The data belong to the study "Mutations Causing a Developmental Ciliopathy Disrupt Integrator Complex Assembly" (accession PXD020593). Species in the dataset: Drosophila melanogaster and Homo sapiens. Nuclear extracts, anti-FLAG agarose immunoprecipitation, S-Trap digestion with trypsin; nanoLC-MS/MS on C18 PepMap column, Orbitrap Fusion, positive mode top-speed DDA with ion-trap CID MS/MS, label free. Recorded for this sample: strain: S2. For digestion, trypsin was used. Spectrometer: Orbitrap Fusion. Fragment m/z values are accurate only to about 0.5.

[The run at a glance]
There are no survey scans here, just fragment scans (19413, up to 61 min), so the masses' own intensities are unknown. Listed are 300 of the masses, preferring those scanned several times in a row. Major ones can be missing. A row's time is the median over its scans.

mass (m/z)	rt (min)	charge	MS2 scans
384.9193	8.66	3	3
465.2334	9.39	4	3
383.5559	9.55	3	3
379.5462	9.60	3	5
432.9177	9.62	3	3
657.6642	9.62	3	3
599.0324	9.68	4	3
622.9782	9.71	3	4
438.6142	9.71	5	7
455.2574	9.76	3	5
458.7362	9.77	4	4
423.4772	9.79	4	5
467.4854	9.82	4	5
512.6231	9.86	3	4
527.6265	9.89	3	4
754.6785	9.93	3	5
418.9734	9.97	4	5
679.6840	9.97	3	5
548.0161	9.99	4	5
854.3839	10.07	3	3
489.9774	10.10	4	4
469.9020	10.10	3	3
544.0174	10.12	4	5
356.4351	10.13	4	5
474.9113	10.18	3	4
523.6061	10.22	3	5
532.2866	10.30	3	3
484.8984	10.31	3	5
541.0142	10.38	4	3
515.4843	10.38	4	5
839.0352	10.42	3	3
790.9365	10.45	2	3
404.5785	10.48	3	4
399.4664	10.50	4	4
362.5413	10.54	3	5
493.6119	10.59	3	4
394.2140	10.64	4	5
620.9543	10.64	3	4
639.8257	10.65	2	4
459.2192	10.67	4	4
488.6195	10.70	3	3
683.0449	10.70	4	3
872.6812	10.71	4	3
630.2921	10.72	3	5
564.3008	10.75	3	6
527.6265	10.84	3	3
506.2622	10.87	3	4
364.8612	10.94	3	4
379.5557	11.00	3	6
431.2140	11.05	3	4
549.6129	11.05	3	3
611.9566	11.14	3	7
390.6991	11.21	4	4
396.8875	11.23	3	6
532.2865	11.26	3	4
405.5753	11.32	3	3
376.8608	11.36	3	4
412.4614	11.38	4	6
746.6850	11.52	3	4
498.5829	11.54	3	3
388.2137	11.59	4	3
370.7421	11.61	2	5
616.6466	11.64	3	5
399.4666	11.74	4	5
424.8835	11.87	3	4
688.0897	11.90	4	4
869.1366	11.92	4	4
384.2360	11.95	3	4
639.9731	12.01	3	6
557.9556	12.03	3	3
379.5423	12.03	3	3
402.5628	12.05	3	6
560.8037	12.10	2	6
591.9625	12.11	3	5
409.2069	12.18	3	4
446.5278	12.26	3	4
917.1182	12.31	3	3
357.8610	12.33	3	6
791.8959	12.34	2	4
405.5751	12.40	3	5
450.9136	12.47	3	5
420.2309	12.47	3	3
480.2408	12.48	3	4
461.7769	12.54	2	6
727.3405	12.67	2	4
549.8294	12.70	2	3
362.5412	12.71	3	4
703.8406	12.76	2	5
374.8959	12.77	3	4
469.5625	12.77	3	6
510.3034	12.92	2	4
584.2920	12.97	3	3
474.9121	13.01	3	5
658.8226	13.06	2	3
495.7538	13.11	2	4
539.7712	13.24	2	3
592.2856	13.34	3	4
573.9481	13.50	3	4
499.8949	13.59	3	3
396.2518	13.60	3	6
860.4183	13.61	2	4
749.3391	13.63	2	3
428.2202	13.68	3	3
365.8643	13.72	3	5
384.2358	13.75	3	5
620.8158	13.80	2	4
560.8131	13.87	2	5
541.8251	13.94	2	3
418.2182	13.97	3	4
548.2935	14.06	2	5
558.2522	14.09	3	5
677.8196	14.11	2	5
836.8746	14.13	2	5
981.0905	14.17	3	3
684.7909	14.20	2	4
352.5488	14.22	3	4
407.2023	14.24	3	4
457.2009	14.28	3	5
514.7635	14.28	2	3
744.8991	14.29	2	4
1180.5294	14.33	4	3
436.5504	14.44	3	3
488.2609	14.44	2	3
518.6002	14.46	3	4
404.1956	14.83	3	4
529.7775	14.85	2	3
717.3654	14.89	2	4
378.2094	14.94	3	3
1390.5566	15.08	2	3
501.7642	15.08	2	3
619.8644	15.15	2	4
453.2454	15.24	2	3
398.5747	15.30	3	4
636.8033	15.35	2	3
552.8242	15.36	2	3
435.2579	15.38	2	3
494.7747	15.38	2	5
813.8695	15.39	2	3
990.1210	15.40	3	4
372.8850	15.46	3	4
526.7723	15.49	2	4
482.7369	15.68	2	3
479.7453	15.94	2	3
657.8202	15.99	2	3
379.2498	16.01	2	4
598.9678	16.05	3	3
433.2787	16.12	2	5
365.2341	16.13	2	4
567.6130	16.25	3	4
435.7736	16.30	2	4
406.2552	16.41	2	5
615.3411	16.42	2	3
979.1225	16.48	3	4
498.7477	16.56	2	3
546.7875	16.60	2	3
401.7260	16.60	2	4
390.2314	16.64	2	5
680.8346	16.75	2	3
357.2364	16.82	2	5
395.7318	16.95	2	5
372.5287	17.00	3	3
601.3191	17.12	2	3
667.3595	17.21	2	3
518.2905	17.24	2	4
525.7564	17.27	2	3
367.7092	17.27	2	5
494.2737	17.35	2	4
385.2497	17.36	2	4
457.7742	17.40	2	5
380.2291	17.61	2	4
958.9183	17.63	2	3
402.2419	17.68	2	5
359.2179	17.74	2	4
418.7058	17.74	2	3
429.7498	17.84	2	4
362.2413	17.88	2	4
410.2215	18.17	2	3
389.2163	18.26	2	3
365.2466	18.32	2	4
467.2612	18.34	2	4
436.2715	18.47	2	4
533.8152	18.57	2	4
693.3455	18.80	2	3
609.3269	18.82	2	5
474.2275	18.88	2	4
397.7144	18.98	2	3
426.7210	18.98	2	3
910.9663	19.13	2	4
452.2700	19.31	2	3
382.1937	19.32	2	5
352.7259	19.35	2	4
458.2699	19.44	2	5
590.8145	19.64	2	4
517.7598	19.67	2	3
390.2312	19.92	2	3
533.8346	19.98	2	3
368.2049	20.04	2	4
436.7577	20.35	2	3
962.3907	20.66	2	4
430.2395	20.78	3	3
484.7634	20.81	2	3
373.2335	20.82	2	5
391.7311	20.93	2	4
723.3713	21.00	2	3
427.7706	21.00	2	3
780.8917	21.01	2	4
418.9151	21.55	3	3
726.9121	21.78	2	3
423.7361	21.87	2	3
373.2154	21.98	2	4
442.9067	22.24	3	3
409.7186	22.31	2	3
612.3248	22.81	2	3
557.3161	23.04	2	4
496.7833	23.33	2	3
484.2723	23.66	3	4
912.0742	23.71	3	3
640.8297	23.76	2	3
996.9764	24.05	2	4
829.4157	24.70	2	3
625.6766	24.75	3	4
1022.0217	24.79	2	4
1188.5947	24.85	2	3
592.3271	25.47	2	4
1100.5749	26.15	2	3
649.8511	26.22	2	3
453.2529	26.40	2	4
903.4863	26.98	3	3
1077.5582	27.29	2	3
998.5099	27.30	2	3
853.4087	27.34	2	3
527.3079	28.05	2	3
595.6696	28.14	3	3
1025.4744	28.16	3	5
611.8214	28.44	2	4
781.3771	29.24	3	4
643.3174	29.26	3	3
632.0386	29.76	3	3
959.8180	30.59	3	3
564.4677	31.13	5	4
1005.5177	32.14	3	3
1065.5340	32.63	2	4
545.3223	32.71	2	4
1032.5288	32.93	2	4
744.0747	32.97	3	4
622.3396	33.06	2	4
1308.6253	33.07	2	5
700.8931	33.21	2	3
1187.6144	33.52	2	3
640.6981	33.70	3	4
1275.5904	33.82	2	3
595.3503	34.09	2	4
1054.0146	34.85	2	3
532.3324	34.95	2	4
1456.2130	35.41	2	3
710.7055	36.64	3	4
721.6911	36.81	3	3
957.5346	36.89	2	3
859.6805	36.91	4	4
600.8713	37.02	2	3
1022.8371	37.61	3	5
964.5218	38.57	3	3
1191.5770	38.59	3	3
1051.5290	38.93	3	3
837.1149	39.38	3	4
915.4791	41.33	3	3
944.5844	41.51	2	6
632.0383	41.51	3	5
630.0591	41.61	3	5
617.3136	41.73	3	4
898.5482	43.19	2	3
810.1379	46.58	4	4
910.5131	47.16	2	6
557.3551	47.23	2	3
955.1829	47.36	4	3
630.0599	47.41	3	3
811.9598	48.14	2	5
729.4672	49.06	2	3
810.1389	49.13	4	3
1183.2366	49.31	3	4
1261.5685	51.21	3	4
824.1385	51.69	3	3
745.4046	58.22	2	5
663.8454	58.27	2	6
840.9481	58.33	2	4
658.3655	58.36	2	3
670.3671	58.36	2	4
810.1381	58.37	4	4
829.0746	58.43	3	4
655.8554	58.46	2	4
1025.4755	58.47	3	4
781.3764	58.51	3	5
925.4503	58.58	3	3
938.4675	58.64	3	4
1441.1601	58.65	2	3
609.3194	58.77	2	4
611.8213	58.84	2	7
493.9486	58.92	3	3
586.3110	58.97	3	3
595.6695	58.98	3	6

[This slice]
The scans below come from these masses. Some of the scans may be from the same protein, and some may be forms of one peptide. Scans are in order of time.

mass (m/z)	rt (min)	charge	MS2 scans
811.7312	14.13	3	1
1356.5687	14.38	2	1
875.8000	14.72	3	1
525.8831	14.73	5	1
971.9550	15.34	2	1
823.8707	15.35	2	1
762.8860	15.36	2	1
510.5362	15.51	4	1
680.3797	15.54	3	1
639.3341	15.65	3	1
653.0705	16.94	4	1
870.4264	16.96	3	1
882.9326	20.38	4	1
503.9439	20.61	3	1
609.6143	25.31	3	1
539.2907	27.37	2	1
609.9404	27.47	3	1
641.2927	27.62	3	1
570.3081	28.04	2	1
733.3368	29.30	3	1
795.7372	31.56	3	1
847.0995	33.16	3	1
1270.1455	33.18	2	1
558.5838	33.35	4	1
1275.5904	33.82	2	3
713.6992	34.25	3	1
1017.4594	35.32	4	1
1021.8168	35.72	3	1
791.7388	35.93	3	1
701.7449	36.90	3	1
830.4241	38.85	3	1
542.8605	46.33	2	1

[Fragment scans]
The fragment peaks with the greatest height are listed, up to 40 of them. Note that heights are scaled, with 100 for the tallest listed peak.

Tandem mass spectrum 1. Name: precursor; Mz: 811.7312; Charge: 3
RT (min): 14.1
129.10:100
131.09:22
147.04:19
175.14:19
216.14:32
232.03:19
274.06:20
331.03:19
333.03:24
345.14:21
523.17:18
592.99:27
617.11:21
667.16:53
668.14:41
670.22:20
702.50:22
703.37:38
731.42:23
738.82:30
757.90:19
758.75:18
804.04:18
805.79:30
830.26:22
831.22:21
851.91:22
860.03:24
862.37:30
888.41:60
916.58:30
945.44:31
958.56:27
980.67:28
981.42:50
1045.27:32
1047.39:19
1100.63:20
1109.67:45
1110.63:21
Ions assigned: y1-18 (129.10) | y1 (147.04) | b2 (216.14) | y3 (333.03) | b3 (345.14) | y10^2 (592.99) | y6 (703.37) | b6 (731.42) | y12^2 (738.82) | b12^2 (757.90) | parent-18^3 (805.79) | y14^2 (851.91) | y15^2 (916.58) | y16^2 (980.67) | y17^2 (1045.27) | y9 (1047.39) | y18-18^2 (1100.63) | y18^2 (1109.67)
Hits:
1. SKEEQELIYEHQESLEKGEK	almost certain, 99%
Source protein: GEO12024p1 (Dmel\CG15019, Q9VZC8)

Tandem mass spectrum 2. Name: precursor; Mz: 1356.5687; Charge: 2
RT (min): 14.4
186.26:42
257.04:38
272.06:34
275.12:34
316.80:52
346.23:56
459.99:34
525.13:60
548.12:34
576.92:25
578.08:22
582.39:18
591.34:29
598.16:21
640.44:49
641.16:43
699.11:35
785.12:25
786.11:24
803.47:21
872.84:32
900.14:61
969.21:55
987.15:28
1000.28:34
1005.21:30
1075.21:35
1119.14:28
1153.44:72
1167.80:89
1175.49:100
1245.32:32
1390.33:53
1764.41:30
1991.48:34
Ions assigned: a3 (272.06) | y3 (346.23) | y5 (459.99) | b7-17 (582.39) | y6 (591.34) | b9-18 (785.12) | b9 (803.47) | y11-17 (987.15) | y14 (1175.49) | y16 (1390.33)
Hits:
1. GNQGGGQGFAGNNYNTGGGGQGGNMGGGNR	about even, 60%
Source protein: Heterogeneous nuclear ribonucleoprotein 87F (Hrb87F, P48810), if the peptide is right

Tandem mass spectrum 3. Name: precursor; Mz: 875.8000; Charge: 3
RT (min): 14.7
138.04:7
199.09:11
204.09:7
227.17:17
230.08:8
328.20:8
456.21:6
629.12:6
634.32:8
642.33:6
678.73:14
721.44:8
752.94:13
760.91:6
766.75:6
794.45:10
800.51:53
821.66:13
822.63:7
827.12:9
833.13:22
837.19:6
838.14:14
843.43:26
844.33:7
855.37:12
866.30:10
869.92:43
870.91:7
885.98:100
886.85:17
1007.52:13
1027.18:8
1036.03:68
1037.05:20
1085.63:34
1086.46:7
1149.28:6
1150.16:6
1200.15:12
Ions assigned: a2 (199.09) | b2 (227.17) | b3 (328.20) | b4 (456.21) | y11^2 (678.73) | b14-18^2 (752.94) | y20^3 (766.75) | y21-18^3 (794.45) | y21^3 (800.51) | b22^3 (827.12) | b8 (855.37) | parent-18^3 (869.92) | y15^2 (885.98) | y17^2 (1007.52) | y18-18^2 (1027.18) | y18^2 (1036.03) | y19^2 (1085.63) | y21^2 (1200.15)
Hits:
1. ILTQVGKDPTTDRPTQLREEEAK	highly likely, 90%
Source protein: Another transcription unit protein (Atu, Q94546)

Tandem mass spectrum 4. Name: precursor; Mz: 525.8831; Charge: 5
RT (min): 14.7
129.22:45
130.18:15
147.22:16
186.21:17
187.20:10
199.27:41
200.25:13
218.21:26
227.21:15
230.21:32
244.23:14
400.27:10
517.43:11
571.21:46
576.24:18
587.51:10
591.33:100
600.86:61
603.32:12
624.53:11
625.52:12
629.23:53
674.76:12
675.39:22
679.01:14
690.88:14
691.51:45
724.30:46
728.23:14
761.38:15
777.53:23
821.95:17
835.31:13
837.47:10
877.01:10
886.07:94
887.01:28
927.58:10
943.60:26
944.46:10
Same neutral mass as scan 3, in a different charge state and at about the same time. The peaks in common include that scan's b2, y11^2 and y15^2.
Ions assigned: y1-18 (129.22) | y1 (147.22) | a2 (199.27) | y2 (218.21) | b2 (227.21) | y15^3 (591.33) | y10^2 (600.86) | b18^3 (674.76) | y11^2 (679.01) | y18^3 (691.51) | y19^3 (724.30) | y6 (761.38) | y14^2 or b8-18 (837.47) | y15^2 (886.07) | y16^2 (943.60)
Hits:
1. ILTQVGKDPTTDRPTQLREEEAK	almost certain, 99%
Source protein: Another transcription unit protein (Atu, Q94546)

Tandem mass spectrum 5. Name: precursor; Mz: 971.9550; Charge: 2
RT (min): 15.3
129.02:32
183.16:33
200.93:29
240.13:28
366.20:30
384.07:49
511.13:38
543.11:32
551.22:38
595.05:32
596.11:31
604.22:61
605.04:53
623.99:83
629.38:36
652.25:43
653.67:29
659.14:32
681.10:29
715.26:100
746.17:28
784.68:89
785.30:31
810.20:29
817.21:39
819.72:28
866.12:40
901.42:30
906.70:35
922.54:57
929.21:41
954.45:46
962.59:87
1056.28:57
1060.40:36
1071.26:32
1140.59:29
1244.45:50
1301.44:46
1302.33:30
Ions assigned: b6-18 (511.13) | y5 (551.22) | y6 (652.25) | b8-18 (681.10) | y16^2 (784.68) | y19^2 (906.70) | parent-18^2 (962.59) | y10 (1056.28) | y11-17 (1140.59) | y12 (1244.45) | y13 (1301.44) | y13 M+1 (1302.33)
Hits:
1. MGGEGPIGSTTTTTTTTSSR	highly likely, 90%
Source protein: DREAM (Strica, Q7KHK9)

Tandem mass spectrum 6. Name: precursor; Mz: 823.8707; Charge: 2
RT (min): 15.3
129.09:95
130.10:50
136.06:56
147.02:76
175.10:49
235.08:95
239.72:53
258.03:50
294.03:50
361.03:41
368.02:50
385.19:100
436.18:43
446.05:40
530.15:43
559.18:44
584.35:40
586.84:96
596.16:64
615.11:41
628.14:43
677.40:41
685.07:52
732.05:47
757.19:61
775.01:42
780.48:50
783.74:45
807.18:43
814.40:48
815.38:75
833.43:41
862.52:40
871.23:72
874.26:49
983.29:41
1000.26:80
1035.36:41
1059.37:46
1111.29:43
Ions assigned: y1-18 (129.09) | y1 (147.02) | y3 (361.03) | y10^2 or b10^2 (586.84) | y13^2 (780.48) | y7 (833.43) | y9 (1035.36) | b9 (1059.37)
Hits:
1. SEEEHSDNMLNTIK	almost certain, 99%
Source protein: Transcription factor Adf-1 (Adf1, P05552)

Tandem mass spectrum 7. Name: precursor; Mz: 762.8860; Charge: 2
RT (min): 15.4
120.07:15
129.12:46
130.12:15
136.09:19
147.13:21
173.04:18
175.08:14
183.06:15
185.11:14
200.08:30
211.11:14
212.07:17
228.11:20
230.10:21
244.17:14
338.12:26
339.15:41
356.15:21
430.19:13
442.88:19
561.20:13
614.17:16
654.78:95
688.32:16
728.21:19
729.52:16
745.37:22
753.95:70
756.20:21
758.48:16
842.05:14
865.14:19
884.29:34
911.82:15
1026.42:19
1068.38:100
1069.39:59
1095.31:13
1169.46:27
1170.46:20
Ions assigned: y1 (175.08) | a2 (200.08) | b2-17 (211.11) | b2 (228.11) | b3-18 (338.12) | b3-17 (339.15) | b3 (356.15) | y4 (430.19) | y8^2 (442.88) | y6 (688.32) | parent-18^2 (753.95) | y8 (884.29) | y10 (1068.38) | y10 M+1 (1069.39) | b10 (1095.31) | y11 (1169.46) | y11 M+1 (1170.46)
Hits:
1. QVQTPSPVEESAPR	almost certain, 99%
Source protein: LD20892p (Myd88, Q7K105)

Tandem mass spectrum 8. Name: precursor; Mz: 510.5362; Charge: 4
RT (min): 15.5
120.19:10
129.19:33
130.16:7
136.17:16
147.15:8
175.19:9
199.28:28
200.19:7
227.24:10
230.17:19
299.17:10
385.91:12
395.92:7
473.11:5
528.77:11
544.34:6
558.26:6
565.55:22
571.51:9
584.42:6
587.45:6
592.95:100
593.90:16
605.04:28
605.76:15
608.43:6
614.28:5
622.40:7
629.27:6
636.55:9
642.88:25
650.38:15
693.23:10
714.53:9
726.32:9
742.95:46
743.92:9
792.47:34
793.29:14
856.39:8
Compared with scan 3, this peptide measures about 586.26 Da lighter. Shared peaks include scan 3's b2. Shifted by that mass, divided by the ion's charge: scan 3's y11^2 to 385.91 (y6^2 here), y15^2 to 592.95 (y10^2 here), y17^2 to 714.53 (y12^2 here), y18^2 to 742.95 (y13^2 here), y19^2 to 792.47 (y14^2 here).
Ions assigned: y1 (175.19) | a2 (199.28) | b2 (227.24) | y6^2 (385.91) | y14^3 (528.77) | y9^2 (544.34) | y15^3 (571.51) | y10^2 (592.95) | y16^3 (605.04) | y5 (614.28) | b17^3 (622.40) | y17^3 (642.88) | y11^2 (650.38) | y12^2 (714.53) | y13^2 (742.95) | y14^2 (792.47) | y15^2 (856.39)
Hits:
1. ILTQVGKDPTTDRPTQLR	almost certain, 99%
Source protein: Another transcription unit protein (Atu, Q94546)

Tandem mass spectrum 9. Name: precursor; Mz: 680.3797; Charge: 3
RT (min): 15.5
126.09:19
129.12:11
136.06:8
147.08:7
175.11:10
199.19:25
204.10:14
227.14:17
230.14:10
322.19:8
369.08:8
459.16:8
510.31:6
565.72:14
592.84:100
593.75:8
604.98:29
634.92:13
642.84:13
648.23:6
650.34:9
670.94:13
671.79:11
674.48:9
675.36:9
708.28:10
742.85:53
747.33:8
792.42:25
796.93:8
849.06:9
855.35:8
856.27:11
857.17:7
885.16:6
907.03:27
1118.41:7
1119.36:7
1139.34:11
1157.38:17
Same neutral mass as scan 8, in a different charge state and at about the same time. Shared peaks include scan 8's b2, y1, y10^2, y11^2, y13^2, y14^2, y15^2 and y17^3.
Ions assigned: y1 (175.11) | a2 (199.19) | b2 (227.14) | y10^2 (592.84) | y17^3 (642.84) | y11^2 (650.34) | parent-18^3 (674.48) | y13^2 (742.85) | y14^2 (792.42) | b8 (855.35) | y15^2 (856.27) | y16^2 (907.03)
Hits:
1. ILTQVGKDPTTDRPTQLR	almost certain, 99%
Source protein: Another transcription unit protein (Atu, Q94546)

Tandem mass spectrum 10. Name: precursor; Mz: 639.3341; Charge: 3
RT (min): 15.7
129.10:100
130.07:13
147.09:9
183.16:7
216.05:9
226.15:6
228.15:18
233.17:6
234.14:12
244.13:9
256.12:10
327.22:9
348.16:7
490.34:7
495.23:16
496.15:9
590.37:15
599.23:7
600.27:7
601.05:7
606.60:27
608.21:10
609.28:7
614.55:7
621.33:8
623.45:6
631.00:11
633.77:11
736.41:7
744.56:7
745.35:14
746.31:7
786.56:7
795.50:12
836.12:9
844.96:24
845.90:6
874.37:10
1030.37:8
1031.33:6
Ions assigned: y1-18 (129.10) | y1 (147.09) | y2-18 (216.05) | b2 (228.15) | y2 (234.14) | b3 (327.22) | y3 (348.16) | y4 (495.23) | y5-18 (590.37) | y16^3 (606.60) | y5 (608.21) | y11^2 (623.45) | y6 (745.35) | y6 M+1 (746.31) | y14-18^2 (786.56) | y14^2 (795.50) | y15-18^2 (836.12) | y15^2 (844.96) | y7 (874.37) | y9 (1030.37) | y9 M+1 (1031.33)
Hits:
1. VKVTNENTGVEHIFNSK	almost certain, 99%
Source protein: GEO12024p1 (Dmel\CG15019, Q9VZC8)

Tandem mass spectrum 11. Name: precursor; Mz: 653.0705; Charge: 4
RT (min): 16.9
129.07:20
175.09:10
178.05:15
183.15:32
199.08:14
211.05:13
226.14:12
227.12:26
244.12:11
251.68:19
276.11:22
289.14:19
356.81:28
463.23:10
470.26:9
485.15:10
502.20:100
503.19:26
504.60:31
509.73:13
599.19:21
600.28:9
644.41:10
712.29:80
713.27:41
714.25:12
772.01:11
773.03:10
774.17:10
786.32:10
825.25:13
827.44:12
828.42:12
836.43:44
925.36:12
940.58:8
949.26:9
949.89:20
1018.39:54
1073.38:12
Ions assigned: y1 (175.09) | b2-18 (226.14) | b2-17 (227.12) | b2 (244.12) | y4^2 (251.68) | y2 (276.11) | y6^2 (356.81) | y4-17 (485.15) | y4 (502.20) | y4 M+1 (503.19) | y6 (712.29) | y6 M+1 (713.27) | b14^2 (772.01) | b7 (786.32) | b15-18^2 (827.44) | b15^2 (836.43) | b17-18^2 (940.58) | b17^2 (949.89) | b10 (1073.38)
Hits:
1. DKVESQVESAPKEDEPEPLPETR	almost certain, 98%
Source protein: Another transcription unit protein (Atu, Q94546)

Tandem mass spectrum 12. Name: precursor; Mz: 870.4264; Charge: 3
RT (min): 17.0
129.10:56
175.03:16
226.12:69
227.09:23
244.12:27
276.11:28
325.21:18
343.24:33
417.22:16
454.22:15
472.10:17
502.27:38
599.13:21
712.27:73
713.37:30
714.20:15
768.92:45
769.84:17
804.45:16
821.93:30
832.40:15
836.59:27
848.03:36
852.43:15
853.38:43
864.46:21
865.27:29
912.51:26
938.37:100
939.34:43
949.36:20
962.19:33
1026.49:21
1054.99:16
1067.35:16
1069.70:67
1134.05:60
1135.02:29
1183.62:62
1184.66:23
The same neutral mass as scan 11, at another charge and at about the same time. Recurring here: that scan's b2, b15^2, y1, y2, y4 and y6.
Ions assigned: y1 (175.03) | b2-18 (226.12) | b2 (244.12) | y2 (276.11) | b3-18 (325.21) | b3 (343.24) | b4-18 (454.22) | b4 (472.10) | y4 (502.27) | y6 (712.27) | y6 M+1 (713.37) | y13^2 (768.92) | y14^2 (804.45) | y22^3 (832.40) | b15^2 (836.59) | y15^2 (848.03) | parent-18^3 (864.46) | y16^2 (912.51) | y8 (938.37) | y8 M+1 (939.34) | b17^2 (949.36) | y17^2 (962.19) | y18^2 (1026.49) | b19^2 (1054.99) | y9 (1067.35) | y19^2 (1069.70) | y20^2 (1134.05) | y21^2 (1183.62)
Hits:
1. DKVESQVESAPKEDEPEPLPETR	almost certain, 99%
Source protein: Another transcription unit protein (Atu, Q94546)

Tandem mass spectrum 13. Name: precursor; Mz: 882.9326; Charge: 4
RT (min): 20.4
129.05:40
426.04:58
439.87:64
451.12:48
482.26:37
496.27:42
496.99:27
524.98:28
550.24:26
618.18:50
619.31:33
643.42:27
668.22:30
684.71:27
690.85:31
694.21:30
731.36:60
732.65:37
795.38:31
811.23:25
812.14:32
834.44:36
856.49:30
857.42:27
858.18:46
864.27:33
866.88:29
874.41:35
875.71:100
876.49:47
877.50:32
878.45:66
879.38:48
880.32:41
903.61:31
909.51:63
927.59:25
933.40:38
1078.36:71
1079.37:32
Ions assigned: y1-18 or b2^2 (129.05) | b9^2 (439.87) | b5 (482.26) | b10^2 (496.27) | b11^2 (524.98) | y6 (618.18) | b7 (668.22) | y7 (731.36) | b28-18^3 (927.59) | b19^2 (933.40)
Hits:
1. KKPGAGEPLIGGGTSSYQHDEGSDDENAISLSAIK	highly likely, 90%
Source protein: Another transcription unit protein (Atu, Q94546)

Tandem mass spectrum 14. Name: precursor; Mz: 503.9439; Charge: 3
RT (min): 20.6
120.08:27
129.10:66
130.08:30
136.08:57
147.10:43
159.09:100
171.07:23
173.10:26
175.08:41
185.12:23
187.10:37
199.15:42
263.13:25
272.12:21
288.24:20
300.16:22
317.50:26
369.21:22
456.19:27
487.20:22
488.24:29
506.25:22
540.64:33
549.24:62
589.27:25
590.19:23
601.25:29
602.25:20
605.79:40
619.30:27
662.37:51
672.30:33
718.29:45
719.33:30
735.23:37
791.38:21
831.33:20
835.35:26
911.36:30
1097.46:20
Ions assigned: W immonium (159.09) | y1 (175.08) | b2 (187.10) | y2 (272.12) | b3 (300.16) | y6^2 or y3-17 (369.21) | y8^2 or b8^2 (456.19) | y4 (487.20) | y9^2 (549.24) | y10^2 (605.79) | y11^2 (662.37) | y8 (911.36) | y9 (1097.46)
Hits:
1. SVIIWSSHLTNPR	almost certain, 99%
Source protein: beta-N-acetylhexosaminidase (Hexo2, Q9W3C4)

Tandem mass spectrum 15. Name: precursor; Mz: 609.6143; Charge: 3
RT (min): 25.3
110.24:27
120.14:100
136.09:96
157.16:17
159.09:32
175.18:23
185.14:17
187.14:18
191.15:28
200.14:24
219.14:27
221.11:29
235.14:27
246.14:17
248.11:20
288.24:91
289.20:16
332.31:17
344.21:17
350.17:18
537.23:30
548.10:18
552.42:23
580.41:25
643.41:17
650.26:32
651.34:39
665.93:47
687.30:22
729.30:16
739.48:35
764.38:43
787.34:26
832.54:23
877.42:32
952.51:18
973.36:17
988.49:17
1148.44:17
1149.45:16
Ions assigned: H immonium (110.24) | F immonium (120.14) | Y immonium (136.09) | y1-18 (157.16) | W immonium (159.09) | y1 (175.18) | b2 (221.11) | y2 (246.14) | b3 (350.17) | y5 (537.23) | y10^2 or b10-18^2 (580.41) | y6 (650.26) | y12^2 (665.93) | y13^2 (739.48) | y7 (787.34) | y15^2 (832.54) | y8 (973.36)
Hits:
1. YGEFGNGEWHLFSGAR	almost certain, 99%
Source protein: Telomerase Cajal body protein 1 homolog (WDR79, Q6NL34)

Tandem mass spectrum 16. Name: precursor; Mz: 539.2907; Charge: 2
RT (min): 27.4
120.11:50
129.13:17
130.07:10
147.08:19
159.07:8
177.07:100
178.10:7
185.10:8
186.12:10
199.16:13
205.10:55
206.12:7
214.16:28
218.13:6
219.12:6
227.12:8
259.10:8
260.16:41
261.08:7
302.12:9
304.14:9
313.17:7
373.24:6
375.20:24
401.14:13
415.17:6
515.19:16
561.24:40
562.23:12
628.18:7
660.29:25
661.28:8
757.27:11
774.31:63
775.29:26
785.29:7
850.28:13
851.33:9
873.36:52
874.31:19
Ions assigned: F immonium (120.11) | y1-18 (129.13) | y1 (147.08) | W immonium (159.07) | a2 (177.07) | b2 (205.10) | y2 (260.16) | b3 (304.14) | y3 (375.20) | b4-17 (401.14) | y4 (561.24) | y4 M+1 (562.23) | y5 (660.29) | y5 M+1 (661.28) | y6-17 (757.27) | y6 (774.31) | y6 M+1 (775.29) | y7 (873.36) | y7 M+1 (874.31)
Hits:
1. GFVNVWDLK	almost certain, 99%
Source protein: Telomerase Cajal body protein 1 homolog (WDR79, Q6NL34)

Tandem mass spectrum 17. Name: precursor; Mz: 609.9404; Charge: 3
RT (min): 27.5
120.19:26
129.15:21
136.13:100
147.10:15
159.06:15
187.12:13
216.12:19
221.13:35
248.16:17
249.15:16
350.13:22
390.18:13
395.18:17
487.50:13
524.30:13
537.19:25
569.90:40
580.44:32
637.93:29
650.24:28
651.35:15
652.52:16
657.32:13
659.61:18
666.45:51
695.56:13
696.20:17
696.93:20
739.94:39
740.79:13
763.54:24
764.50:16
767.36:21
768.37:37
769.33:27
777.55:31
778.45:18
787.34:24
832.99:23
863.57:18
Relative to scan 15, the neutral mass is about 0.98 Da heavier. Recurring here: that scan's b2, b3, y5, y6, y7, y13^2 and y15^2.
Ions assigned: F immonium (120.19) | Y immonium (136.13) | W immonium (159.06) | b2 (221.13) | b3 (350.13) | y4 (390.18) | y8^2 (487.50) | y5 (537.19) | y10^2 (580.44) | y6 (650.24) | y6 M+1 (651.35) | y12^2 (666.45) | y13^2 (739.94) | b13^2 (763.54) | y7 (787.34) | y15^2 (832.99)
Hits:
1. YGEFGN[Deamidated]GEWHLFSGAR	highly likely, 95%
Source protein: Telomerase Cajal body protein 1 homolog (WDR79, Q6NL34)

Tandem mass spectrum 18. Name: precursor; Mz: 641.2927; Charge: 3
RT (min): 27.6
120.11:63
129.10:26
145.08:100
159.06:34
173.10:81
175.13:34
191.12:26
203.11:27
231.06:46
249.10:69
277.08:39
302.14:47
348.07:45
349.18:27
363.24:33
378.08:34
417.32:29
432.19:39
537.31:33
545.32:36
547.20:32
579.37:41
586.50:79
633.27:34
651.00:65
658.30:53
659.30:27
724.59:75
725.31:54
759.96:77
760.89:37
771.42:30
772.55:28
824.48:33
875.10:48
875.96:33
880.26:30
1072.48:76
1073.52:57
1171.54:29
Ions assigned: F immonium (120.11) | W immonium (159.06) | y1 (175.13) | b2-18 (231.06) | b2 (249.10) | b6^2 (363.24) | b3 (378.08) | y4 (432.19) | y5 (547.20) | b9^2 (579.37) | y12^2 (724.59) | b6 (725.31) | y8 (880.26)
Hits:
1. [Gln->pyro-Glu]-QHEPIHMWDAFDGSLR	almost certain, 99%
Source protein: Telomerase Cajal body protein 1 homolog (WDR79, Q6NL34)

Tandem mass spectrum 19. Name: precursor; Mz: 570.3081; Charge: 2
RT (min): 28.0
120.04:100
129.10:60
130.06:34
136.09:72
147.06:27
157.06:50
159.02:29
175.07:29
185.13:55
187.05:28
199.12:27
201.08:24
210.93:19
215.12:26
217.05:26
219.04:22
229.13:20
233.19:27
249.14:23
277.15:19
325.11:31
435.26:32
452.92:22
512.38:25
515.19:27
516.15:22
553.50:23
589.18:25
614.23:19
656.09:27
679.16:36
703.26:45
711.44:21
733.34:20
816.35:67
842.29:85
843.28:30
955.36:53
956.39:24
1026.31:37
Ions assigned: F immonium (120.04) | Y immonium (136.09) | a2 (157.06) | y1 (175.07) | b2 (185.13) | y3 (435.26) | y5 (679.16) | y6 (842.29) | y6 M+1 (843.28) | y7 (955.36) | y7 M+1 (956.39) | y8 (1026.31)
Hits:
1. IAIYEDFLR	almost certain, 99%
Source protein: ATP-dependent RNA helicase (cg5800, Q9VX34)

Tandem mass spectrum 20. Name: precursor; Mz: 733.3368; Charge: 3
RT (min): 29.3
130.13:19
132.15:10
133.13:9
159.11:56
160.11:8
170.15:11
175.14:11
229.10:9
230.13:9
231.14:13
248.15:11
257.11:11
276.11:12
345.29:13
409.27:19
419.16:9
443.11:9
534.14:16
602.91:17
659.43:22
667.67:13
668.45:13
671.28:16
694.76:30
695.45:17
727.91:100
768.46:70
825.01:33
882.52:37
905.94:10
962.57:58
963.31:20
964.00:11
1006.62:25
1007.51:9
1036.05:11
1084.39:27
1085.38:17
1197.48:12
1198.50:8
Ions assigned: W immonium (159.11) | y1 (175.14) | y3 (409.27) | y11^2 (667.67) | y5 (671.28) | y17^2 (962.57) | y18^2 (1006.62) | y9 (1084.39) | y9 M+1 (1085.38) | y10 (1197.48) | y10 M+1 (1198.50)
Hits:
1. WSDGSMSLHLGNEIFDAYR	highly likely, 90%
Source protein: Another transcription unit protein (Atu, Q94546)

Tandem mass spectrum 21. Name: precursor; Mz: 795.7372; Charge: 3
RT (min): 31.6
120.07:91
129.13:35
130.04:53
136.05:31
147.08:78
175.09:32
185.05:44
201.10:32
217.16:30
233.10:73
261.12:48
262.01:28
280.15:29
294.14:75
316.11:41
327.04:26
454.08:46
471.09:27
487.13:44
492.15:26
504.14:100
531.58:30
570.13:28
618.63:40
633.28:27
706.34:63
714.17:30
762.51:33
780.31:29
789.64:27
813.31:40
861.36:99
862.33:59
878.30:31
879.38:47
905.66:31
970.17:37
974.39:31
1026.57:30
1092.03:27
Ions assigned: F immonium (120.07) | y1 (147.08) | a2 (175.09) | b2-18 (185.05) | y4 (504.14) | b11^2 (633.28) | b12^2 (706.34) | parent-18^3 (789.64) | y7 (861.36) | y7 M+1 (862.33) | y15^2 (905.66) | y16^2 (970.17) | y8 (974.39) | y17^2 (1026.57) | y18^2 (1092.03)
Hits:
1. TTMIESHVIDHFIPFLPMEK	almost certain, 99%
Source protein: Torsin-like protein (Torsin, O77277)

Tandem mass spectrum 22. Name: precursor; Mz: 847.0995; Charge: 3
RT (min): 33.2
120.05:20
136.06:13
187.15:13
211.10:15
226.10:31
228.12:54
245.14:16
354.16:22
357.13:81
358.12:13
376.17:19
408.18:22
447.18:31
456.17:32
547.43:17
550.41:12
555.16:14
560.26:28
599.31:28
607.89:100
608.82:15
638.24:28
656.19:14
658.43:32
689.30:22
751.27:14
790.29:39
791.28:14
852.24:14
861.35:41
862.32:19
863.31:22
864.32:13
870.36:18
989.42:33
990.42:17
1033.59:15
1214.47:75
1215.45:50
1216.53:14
Ions assigned: F immonium (120.05) | Y immonium (136.06) | b2-17 (211.10) | b2 (228.12) | b3 (357.13) | y3 (376.17) | y4 (447.18) | b4 (456.17) | y5 (560.26) | y11^2 (607.89) | y12^2 (658.43) | y6 (689.30) | y7 (790.29) | y7 M+1 (791.28) | y8 (861.35) | y8 M+1 (862.32) | b7 (863.31) | b7 M+1 (864.32) | y9 (989.42) | y18-18^2 (1033.59) | y11 (1214.47) | y11 M+1 (1215.45)
Hits:
1. VQEVPFYFTLTPQQATEIASNR	almost certain, 99%
Source protein: Suppressor of variegation 2-10, isoform I (Su(var)2-10, A1Z7P5)

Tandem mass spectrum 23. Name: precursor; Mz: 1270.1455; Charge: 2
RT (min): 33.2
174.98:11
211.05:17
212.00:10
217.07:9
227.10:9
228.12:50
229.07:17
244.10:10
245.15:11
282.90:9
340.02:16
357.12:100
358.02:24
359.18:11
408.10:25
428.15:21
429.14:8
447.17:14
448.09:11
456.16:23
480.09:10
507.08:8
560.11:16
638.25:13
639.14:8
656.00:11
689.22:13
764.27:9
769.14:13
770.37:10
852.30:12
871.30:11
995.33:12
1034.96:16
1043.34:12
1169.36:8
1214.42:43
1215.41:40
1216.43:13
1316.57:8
The same neutral mass as scan 22, in a different charge state and at about the same time. The peaks in common include scan 22's b2, b3, b4, y4, y5, y6 and y11.
Ions assigned: y1 (174.98) | b2-17 (211.05) | b2 (228.12) | b3-17 (340.02) | b3 (357.12) | b3 M+1 (358.02) | a4 (428.15) | y4 (447.17) | b4 (456.16) | y5 (560.11) | y6 (689.22) | y11 (1214.42) | y11 M+1 (1215.41)
Hits:
1. VQEVPFYFTLTPQQATEIASNR	highly likely, 90%
Source protein: Suppressor of variegation 2-10, isoform I (Su(var)2-10, A1Z7P5)

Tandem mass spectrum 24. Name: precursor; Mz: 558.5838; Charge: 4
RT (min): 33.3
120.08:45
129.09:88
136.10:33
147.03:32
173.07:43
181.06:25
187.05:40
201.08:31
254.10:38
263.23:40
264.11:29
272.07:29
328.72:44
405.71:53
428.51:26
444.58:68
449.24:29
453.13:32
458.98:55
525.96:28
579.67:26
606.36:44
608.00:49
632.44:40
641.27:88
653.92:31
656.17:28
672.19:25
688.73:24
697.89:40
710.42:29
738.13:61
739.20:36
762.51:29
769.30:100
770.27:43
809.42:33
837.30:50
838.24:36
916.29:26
Ions assigned: F immonium (120.08) | Y immonium (136.10) | y2-18 (254.10) | y2 (272.07) | y8^2 (449.24) | y12^2 (641.27) | y6 (672.19) | y13-18^2 (688.73) | y13^2 (697.89) | b6 (738.13) | b6 M+1 (739.20) | y7 (769.30) | y7 M+1 (770.27) | b7 (837.30)
Hits:
1. KLAFYDVLGTLIKPSTLVPR	highly likely, 90%
Source protein: Suppressor of variegation 2-10, isoform I (Su(var)2-10, A1Z7P5)

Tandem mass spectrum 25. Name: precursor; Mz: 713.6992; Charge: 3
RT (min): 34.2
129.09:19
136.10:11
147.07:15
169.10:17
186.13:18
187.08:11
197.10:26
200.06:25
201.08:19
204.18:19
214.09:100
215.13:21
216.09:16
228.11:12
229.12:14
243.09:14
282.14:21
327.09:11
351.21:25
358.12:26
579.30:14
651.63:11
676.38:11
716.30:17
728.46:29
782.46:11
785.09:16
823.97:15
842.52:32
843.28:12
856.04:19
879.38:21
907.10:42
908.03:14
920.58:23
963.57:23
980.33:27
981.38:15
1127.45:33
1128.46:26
Ions assigned: y1-18 (129.09) | Y immonium (136.10) | y1 (147.07) | a2 or y2-18 (186.13) | b2-17 (197.10) | y2 (204.18) | b2 (214.09) | b3 (327.09) | y3 (351.21) | y5 (579.30) | y6 (716.30) | y12^2 (728.46) | y13^2 (785.09) | y14^2 (842.52) | y7 (879.38) | y15^2 (907.10) | y16^2 (963.57) | y8 (980.33) | y8 M+1 (981.38) | y9 (1127.45) | y9 M+1 (1128.46)
Hits:
1. VNIEDISQLFTYHEVFGK	almost certain, 99%
Source protein: CROL ALPHA (crol, O61360)

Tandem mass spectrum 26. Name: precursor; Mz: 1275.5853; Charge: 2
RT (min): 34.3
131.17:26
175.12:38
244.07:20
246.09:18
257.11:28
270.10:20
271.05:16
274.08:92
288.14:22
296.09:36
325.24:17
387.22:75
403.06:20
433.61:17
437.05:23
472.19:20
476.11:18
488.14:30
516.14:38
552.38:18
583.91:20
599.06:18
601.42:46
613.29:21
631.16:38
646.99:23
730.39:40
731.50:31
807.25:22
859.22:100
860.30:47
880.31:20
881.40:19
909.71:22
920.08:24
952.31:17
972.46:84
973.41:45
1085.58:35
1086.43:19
Ions assigned: y1 (175.12) | a2 (246.09) | y2-18 (270.10) | b2 (274.08) | y2 (288.14) | y3 (387.22) | a4 (488.14) | b4 (516.14) | y5 (601.42) | b5-18 (613.29) | b5 (631.16) | y6 (730.39) | y7 (859.22) | y7 M+1 (860.30) | y8 (972.46) | y8 M+1 (973.41) | y9 (1085.58) | y9 M+1 (1086.43)
Hits:
1. LC[Carbamidomethyl]LEDEC[Carbamidomethyl]ASEEEIIEEVDVIR	almost certain, 99%
Source protein: Signal recognition particle subunit SRP72 (Srp72, Q5BHY9)

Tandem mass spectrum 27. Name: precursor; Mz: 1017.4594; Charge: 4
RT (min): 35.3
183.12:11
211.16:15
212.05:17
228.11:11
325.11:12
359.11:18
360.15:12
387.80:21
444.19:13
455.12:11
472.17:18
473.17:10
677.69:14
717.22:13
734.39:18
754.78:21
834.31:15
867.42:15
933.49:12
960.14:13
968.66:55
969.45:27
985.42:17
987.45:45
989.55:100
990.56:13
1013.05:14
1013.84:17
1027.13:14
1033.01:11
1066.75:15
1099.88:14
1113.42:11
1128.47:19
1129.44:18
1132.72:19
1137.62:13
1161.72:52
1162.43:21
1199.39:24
Ions assigned: a2 (183.12) | b2 (211.16) | b3 (325.11) | y6^2 (387.80) | a4 (444.19) | b4 (472.17) | b13^2 (734.39) | y12^2 (754.78) | y21^3 (867.42) | y15^2 (933.49) | y24^3 (987.45) | parent-18^4 (1013.05) | y25^3 (1033.01) | y26^3 (1066.75) | y28^3 (1132.72) | y29^3 (1161.72) | y30^3 (1199.39)
Hits:
1. LPNFLSVVTHPFDPETYEDEIDEEETMDEEGRQR	highly likely, 90%
Source protein: Another transcription unit protein (Atu, Q94546)

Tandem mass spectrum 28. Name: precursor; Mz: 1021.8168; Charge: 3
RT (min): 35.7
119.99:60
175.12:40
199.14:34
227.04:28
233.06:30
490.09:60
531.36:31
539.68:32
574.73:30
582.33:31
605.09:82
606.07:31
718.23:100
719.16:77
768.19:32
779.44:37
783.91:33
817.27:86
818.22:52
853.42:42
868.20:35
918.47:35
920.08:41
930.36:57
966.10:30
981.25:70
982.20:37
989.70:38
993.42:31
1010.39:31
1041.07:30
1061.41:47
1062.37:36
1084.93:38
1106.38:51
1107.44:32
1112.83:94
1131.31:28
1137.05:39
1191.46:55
Ions assigned: F immonium (119.99) | y1 (175.12) | a2 (199.14) | b2 (227.04) | y4 (490.09) | y9^2 (531.36) | b9^2 (539.68) | y5 (605.09) | y5 M+1 (606.07) | y6 (718.23) | y7 (817.27) | y7 M+1 (818.22) | y8 (930.36) | b8 (981.25) | b8 M+1 (982.20) | y17^2 (993.42) | y9 (1061.41) | y9 M+1 (1062.37) | b10 (1191.46)
Hits:
1. LLQHMDENPLFNTSTMEMLVLDEADR as its M+1 isotope	highly likely, 90%
Source protein: ATP-dependent RNA helicase (cg5800, Q9VX34)

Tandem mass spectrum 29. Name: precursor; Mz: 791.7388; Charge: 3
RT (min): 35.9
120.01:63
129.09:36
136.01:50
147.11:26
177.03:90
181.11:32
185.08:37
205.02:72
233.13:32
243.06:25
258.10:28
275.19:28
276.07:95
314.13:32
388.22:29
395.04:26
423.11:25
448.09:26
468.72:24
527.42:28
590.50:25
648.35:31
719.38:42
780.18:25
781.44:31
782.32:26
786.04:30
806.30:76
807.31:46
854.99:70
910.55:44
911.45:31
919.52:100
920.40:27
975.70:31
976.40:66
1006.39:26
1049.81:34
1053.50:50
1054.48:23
Ions assigned: F immonium (120.01) | y1-18 (129.09) | Y immonium (136.01) | y1 (147.11) | a2 (177.03) | b2 (205.02) | b3-18 or y2-17 (258.10) | y2 (275.19) | b3 (276.07) | y3 (388.22) | b4 (423.11) | y9^2 (527.42) | y13^2 (781.44) | parent-18^3 (786.04) | y14^2 (854.99) | y15^2 (919.52) | y16^2 (976.40) | y17^2 or b18^2 (1049.81) | y9 (1053.50) | y9 M+1 (1054.48)
Hits:
1. GFAFIEFDDYDPVDKIILQK	almost certain, 99%
Source protein: Heterogeneous nuclear ribonucleoprotein 87F (Hrb87F, P48810)

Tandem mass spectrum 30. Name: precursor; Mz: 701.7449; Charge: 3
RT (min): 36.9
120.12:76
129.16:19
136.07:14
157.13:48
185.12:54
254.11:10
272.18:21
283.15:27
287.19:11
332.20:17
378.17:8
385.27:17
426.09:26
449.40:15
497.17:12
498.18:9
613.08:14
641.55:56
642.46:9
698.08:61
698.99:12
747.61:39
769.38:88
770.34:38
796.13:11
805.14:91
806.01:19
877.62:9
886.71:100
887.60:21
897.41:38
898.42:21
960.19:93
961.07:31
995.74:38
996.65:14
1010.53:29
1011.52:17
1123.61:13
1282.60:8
Against scan 24, the neutral mass is about 128.09 Da lighter. The peaks in common include that scan's y2, y7, y8^2, y12^2 and y13^2.
Ions assigned: F immonium (120.12) | Y immonium (136.07) | a2 (157.13) | b2 (185.12) | y2-18 (254.11) | y2 (272.18) | b3 (332.20) | y7^2 (385.27) | y8^2 (449.40) | y11^2 (613.08) | y12^2 (641.55) | y13^2 (698.08) | y14^2 (747.61) | y7 (769.38) | y7 M+1 (770.34) | y15-18^2 (796.13) | y15^2 (805.14) | y16-18^2 (877.62) | y16^2 (886.71) | y8 (897.41) | y8 M+1 (898.42) | y17^2 (960.19) | y18^2 (995.74) | y9 (1010.53) | y9 M+1 (1011.52) | y10 (1123.61)
Hits:
1. LAFYDVLGTLIKPSTLVPR	almost certain, 99%
Source protein: Suppressor of variegation 2-10, isoform I (Su(var)2-10, A1Z7P5)

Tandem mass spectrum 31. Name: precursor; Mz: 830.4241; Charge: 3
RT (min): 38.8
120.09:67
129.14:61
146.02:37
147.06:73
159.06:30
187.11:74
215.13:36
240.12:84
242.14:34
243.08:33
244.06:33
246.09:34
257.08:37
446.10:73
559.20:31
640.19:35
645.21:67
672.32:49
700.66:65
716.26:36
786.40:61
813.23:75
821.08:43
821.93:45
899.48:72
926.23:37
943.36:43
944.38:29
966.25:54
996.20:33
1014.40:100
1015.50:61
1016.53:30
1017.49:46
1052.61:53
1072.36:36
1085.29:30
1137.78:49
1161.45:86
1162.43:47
Ions assigned: F immonium (120.09) | a1 (146.02) | y1 (147.06) | y3^2 (159.06) | y2 (246.09) | y4 (446.10) | y5 (559.20) | b5 or y11^2 (645.21) | y6 (672.32) | b6 (716.26) | y7 (786.40) | y8 (899.48) | b8 (943.36) | b8 M+1 (944.38) | b16^2 (966.25) | y9 (1014.40) | y9 M+1 (1015.50) | b9 (1072.36) | y10 (1161.45) | y10 M+1 (1162.43)
Hits:
1. [Acetyl]-MDKLDANLEQQFDLNLIEAVK	highly likely, 95%
Source protein: Transcription factor Adf-1 (Adf1, P05552)

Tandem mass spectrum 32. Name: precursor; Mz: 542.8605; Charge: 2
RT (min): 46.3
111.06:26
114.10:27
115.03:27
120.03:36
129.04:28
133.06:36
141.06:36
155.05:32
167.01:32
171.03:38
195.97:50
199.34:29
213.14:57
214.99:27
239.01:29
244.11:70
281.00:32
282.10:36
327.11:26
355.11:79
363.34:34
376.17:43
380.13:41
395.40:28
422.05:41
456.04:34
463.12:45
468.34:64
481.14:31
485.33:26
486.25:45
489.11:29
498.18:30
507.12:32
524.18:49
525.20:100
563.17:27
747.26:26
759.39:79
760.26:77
Ions assigned: nothing assigned
Hits: unknown

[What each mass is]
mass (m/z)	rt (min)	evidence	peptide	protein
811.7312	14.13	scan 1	SKEEQELIYEHQESLEKGEK	GEO12024p1 (Q9VZC8)
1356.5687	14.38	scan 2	GNQGGGQGFAGNNYNTGGGGQGGNMGGGNR (uncertain)	Hrb87F, if the peptide is right
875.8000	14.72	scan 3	ILTQVGKDPTTDRPTQLREEEAK	Atu
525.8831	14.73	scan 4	ILTQVGKDPTTDRPTQLREEEAK	Atu
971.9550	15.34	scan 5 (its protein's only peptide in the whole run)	MGGEGPIGSTTTTTTTTSSR	Strica (rests on one peptide)
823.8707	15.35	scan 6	SEEEHSDNMLNTIK	Adf1
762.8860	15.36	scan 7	QVQTPSPVEESAPR	Myd88
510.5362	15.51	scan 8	ILTQVGKDPTTDRPTQLR	Atu
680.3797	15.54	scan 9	ILTQVGKDPTTDRPTQLR	Atu
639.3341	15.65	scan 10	VKVTNENTGVEHIFNSK	GEO12024p1 (Q9VZC8)
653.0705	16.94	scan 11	DKVESQVESAPKEDEPEPLPETR	Atu
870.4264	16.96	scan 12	DKVESQVESAPKEDEPEPLPETR	Atu
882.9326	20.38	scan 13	KKPGAGEPLIGGGTSSYQHDEGSDDENAISLSAIK	Atu
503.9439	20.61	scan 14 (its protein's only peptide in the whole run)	SVIIWSSHLTNPR	Hexo2 (rests on one peptide)
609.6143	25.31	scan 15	YGEFGNGEWHLFSGAR	WDR79
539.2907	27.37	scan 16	GFVNVWDLK	WDR79
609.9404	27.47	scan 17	YGEFGN[Deamidated]GEWHLFSGAR	WDR79
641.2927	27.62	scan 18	[Gln->pyro-Glu]-QHEPIHMWDAFDGSLR	WDR79
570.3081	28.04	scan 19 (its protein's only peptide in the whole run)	IAIYEDFLR	ATP-dependent RNA helicase (Q9VX34) (rests on one peptide)
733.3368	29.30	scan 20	WSDGSMSLHLGNEIFDAYR	Atu
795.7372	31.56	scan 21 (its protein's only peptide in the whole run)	TTMIESHVIDHFIPFLPMEK	Torsin (rests on one peptide)
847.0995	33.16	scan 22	VQEVPFYFTLTPQQATEIASNR	Su(var)2-10
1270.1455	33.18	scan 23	VQEVPFYFTLTPQQATEIASNR	Su(var)2-10
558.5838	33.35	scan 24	KLAFYDVLGTLIKPSTLVPR	Su(var)2-10
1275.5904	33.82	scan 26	LC[Carbamidomethyl]LEDEC[Carbamidomethyl]ASEEEIIEEVDVIR	Srp72
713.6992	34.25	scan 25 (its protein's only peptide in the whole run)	VNIEDISQLFTYHEVFGK	crol (rests on one peptide)
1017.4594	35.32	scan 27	LPNFLSVVTHPFDPETYEDEIDEEETMDEEGRQR	Atu
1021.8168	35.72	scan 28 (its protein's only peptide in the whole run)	LLQHMDENPLFNTSTMEMLVLDEADR as its M+1 isotope	ATP-dependent RNA helicase (Q9VX34) (rests on one peptide)
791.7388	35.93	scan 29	GFAFIEFDDYDPVDKIILQK	Hrb87F
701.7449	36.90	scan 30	LAFYDVLGTLIKPSTLVPR	Su(var)2-10
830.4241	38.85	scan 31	[Acetyl]-MDKLDANLEQQFDLNLIEAVK	Adf1
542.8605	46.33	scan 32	unlabelled	-

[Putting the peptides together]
- Scans 1 and 10: 2 peptides of GEO12024p1 (Dmel\CG15019, Q9VZC8). These scans cover residues 66-102 of its 146 residues.
- Scans 3, 4, 8, 9, 11, 12, 13, 20 and 27: 6 peptides of Another transcription unit protein (Atu, Q94546). These scans cover residues 357-379, 400-433, 465-483, 542-564 and 580-614 of its 725 residues.
- Scans 6 and 31: 2 peptides of Transcription factor Adf-1 (Adf1, P05552). These scans cover residues 10-30 and 193-206 of its 262 residues.
- Scans 15, 16, 17 and 18: 3 peptides of Telomerase Cajal body protein 1 homolog (WDR79, Q6NL34). These scans cover residues 266-281, 388-403 and 451-459 of its 543 residues.
- Scans 19 and 28: 2 peptides of ATP-dependent RNA helicase (cg5800, Q9VX34). These scans cover residues 204-229 and 374-382 of its 826 residues.
- Scans 22, 23, 24 and 30: 3 peptides of Suppressor of variegation 2-10, isoform I (Su(var)2-10, A1Z7P5). These scans cover residues 176-195 and 200-221 of its 640 residues.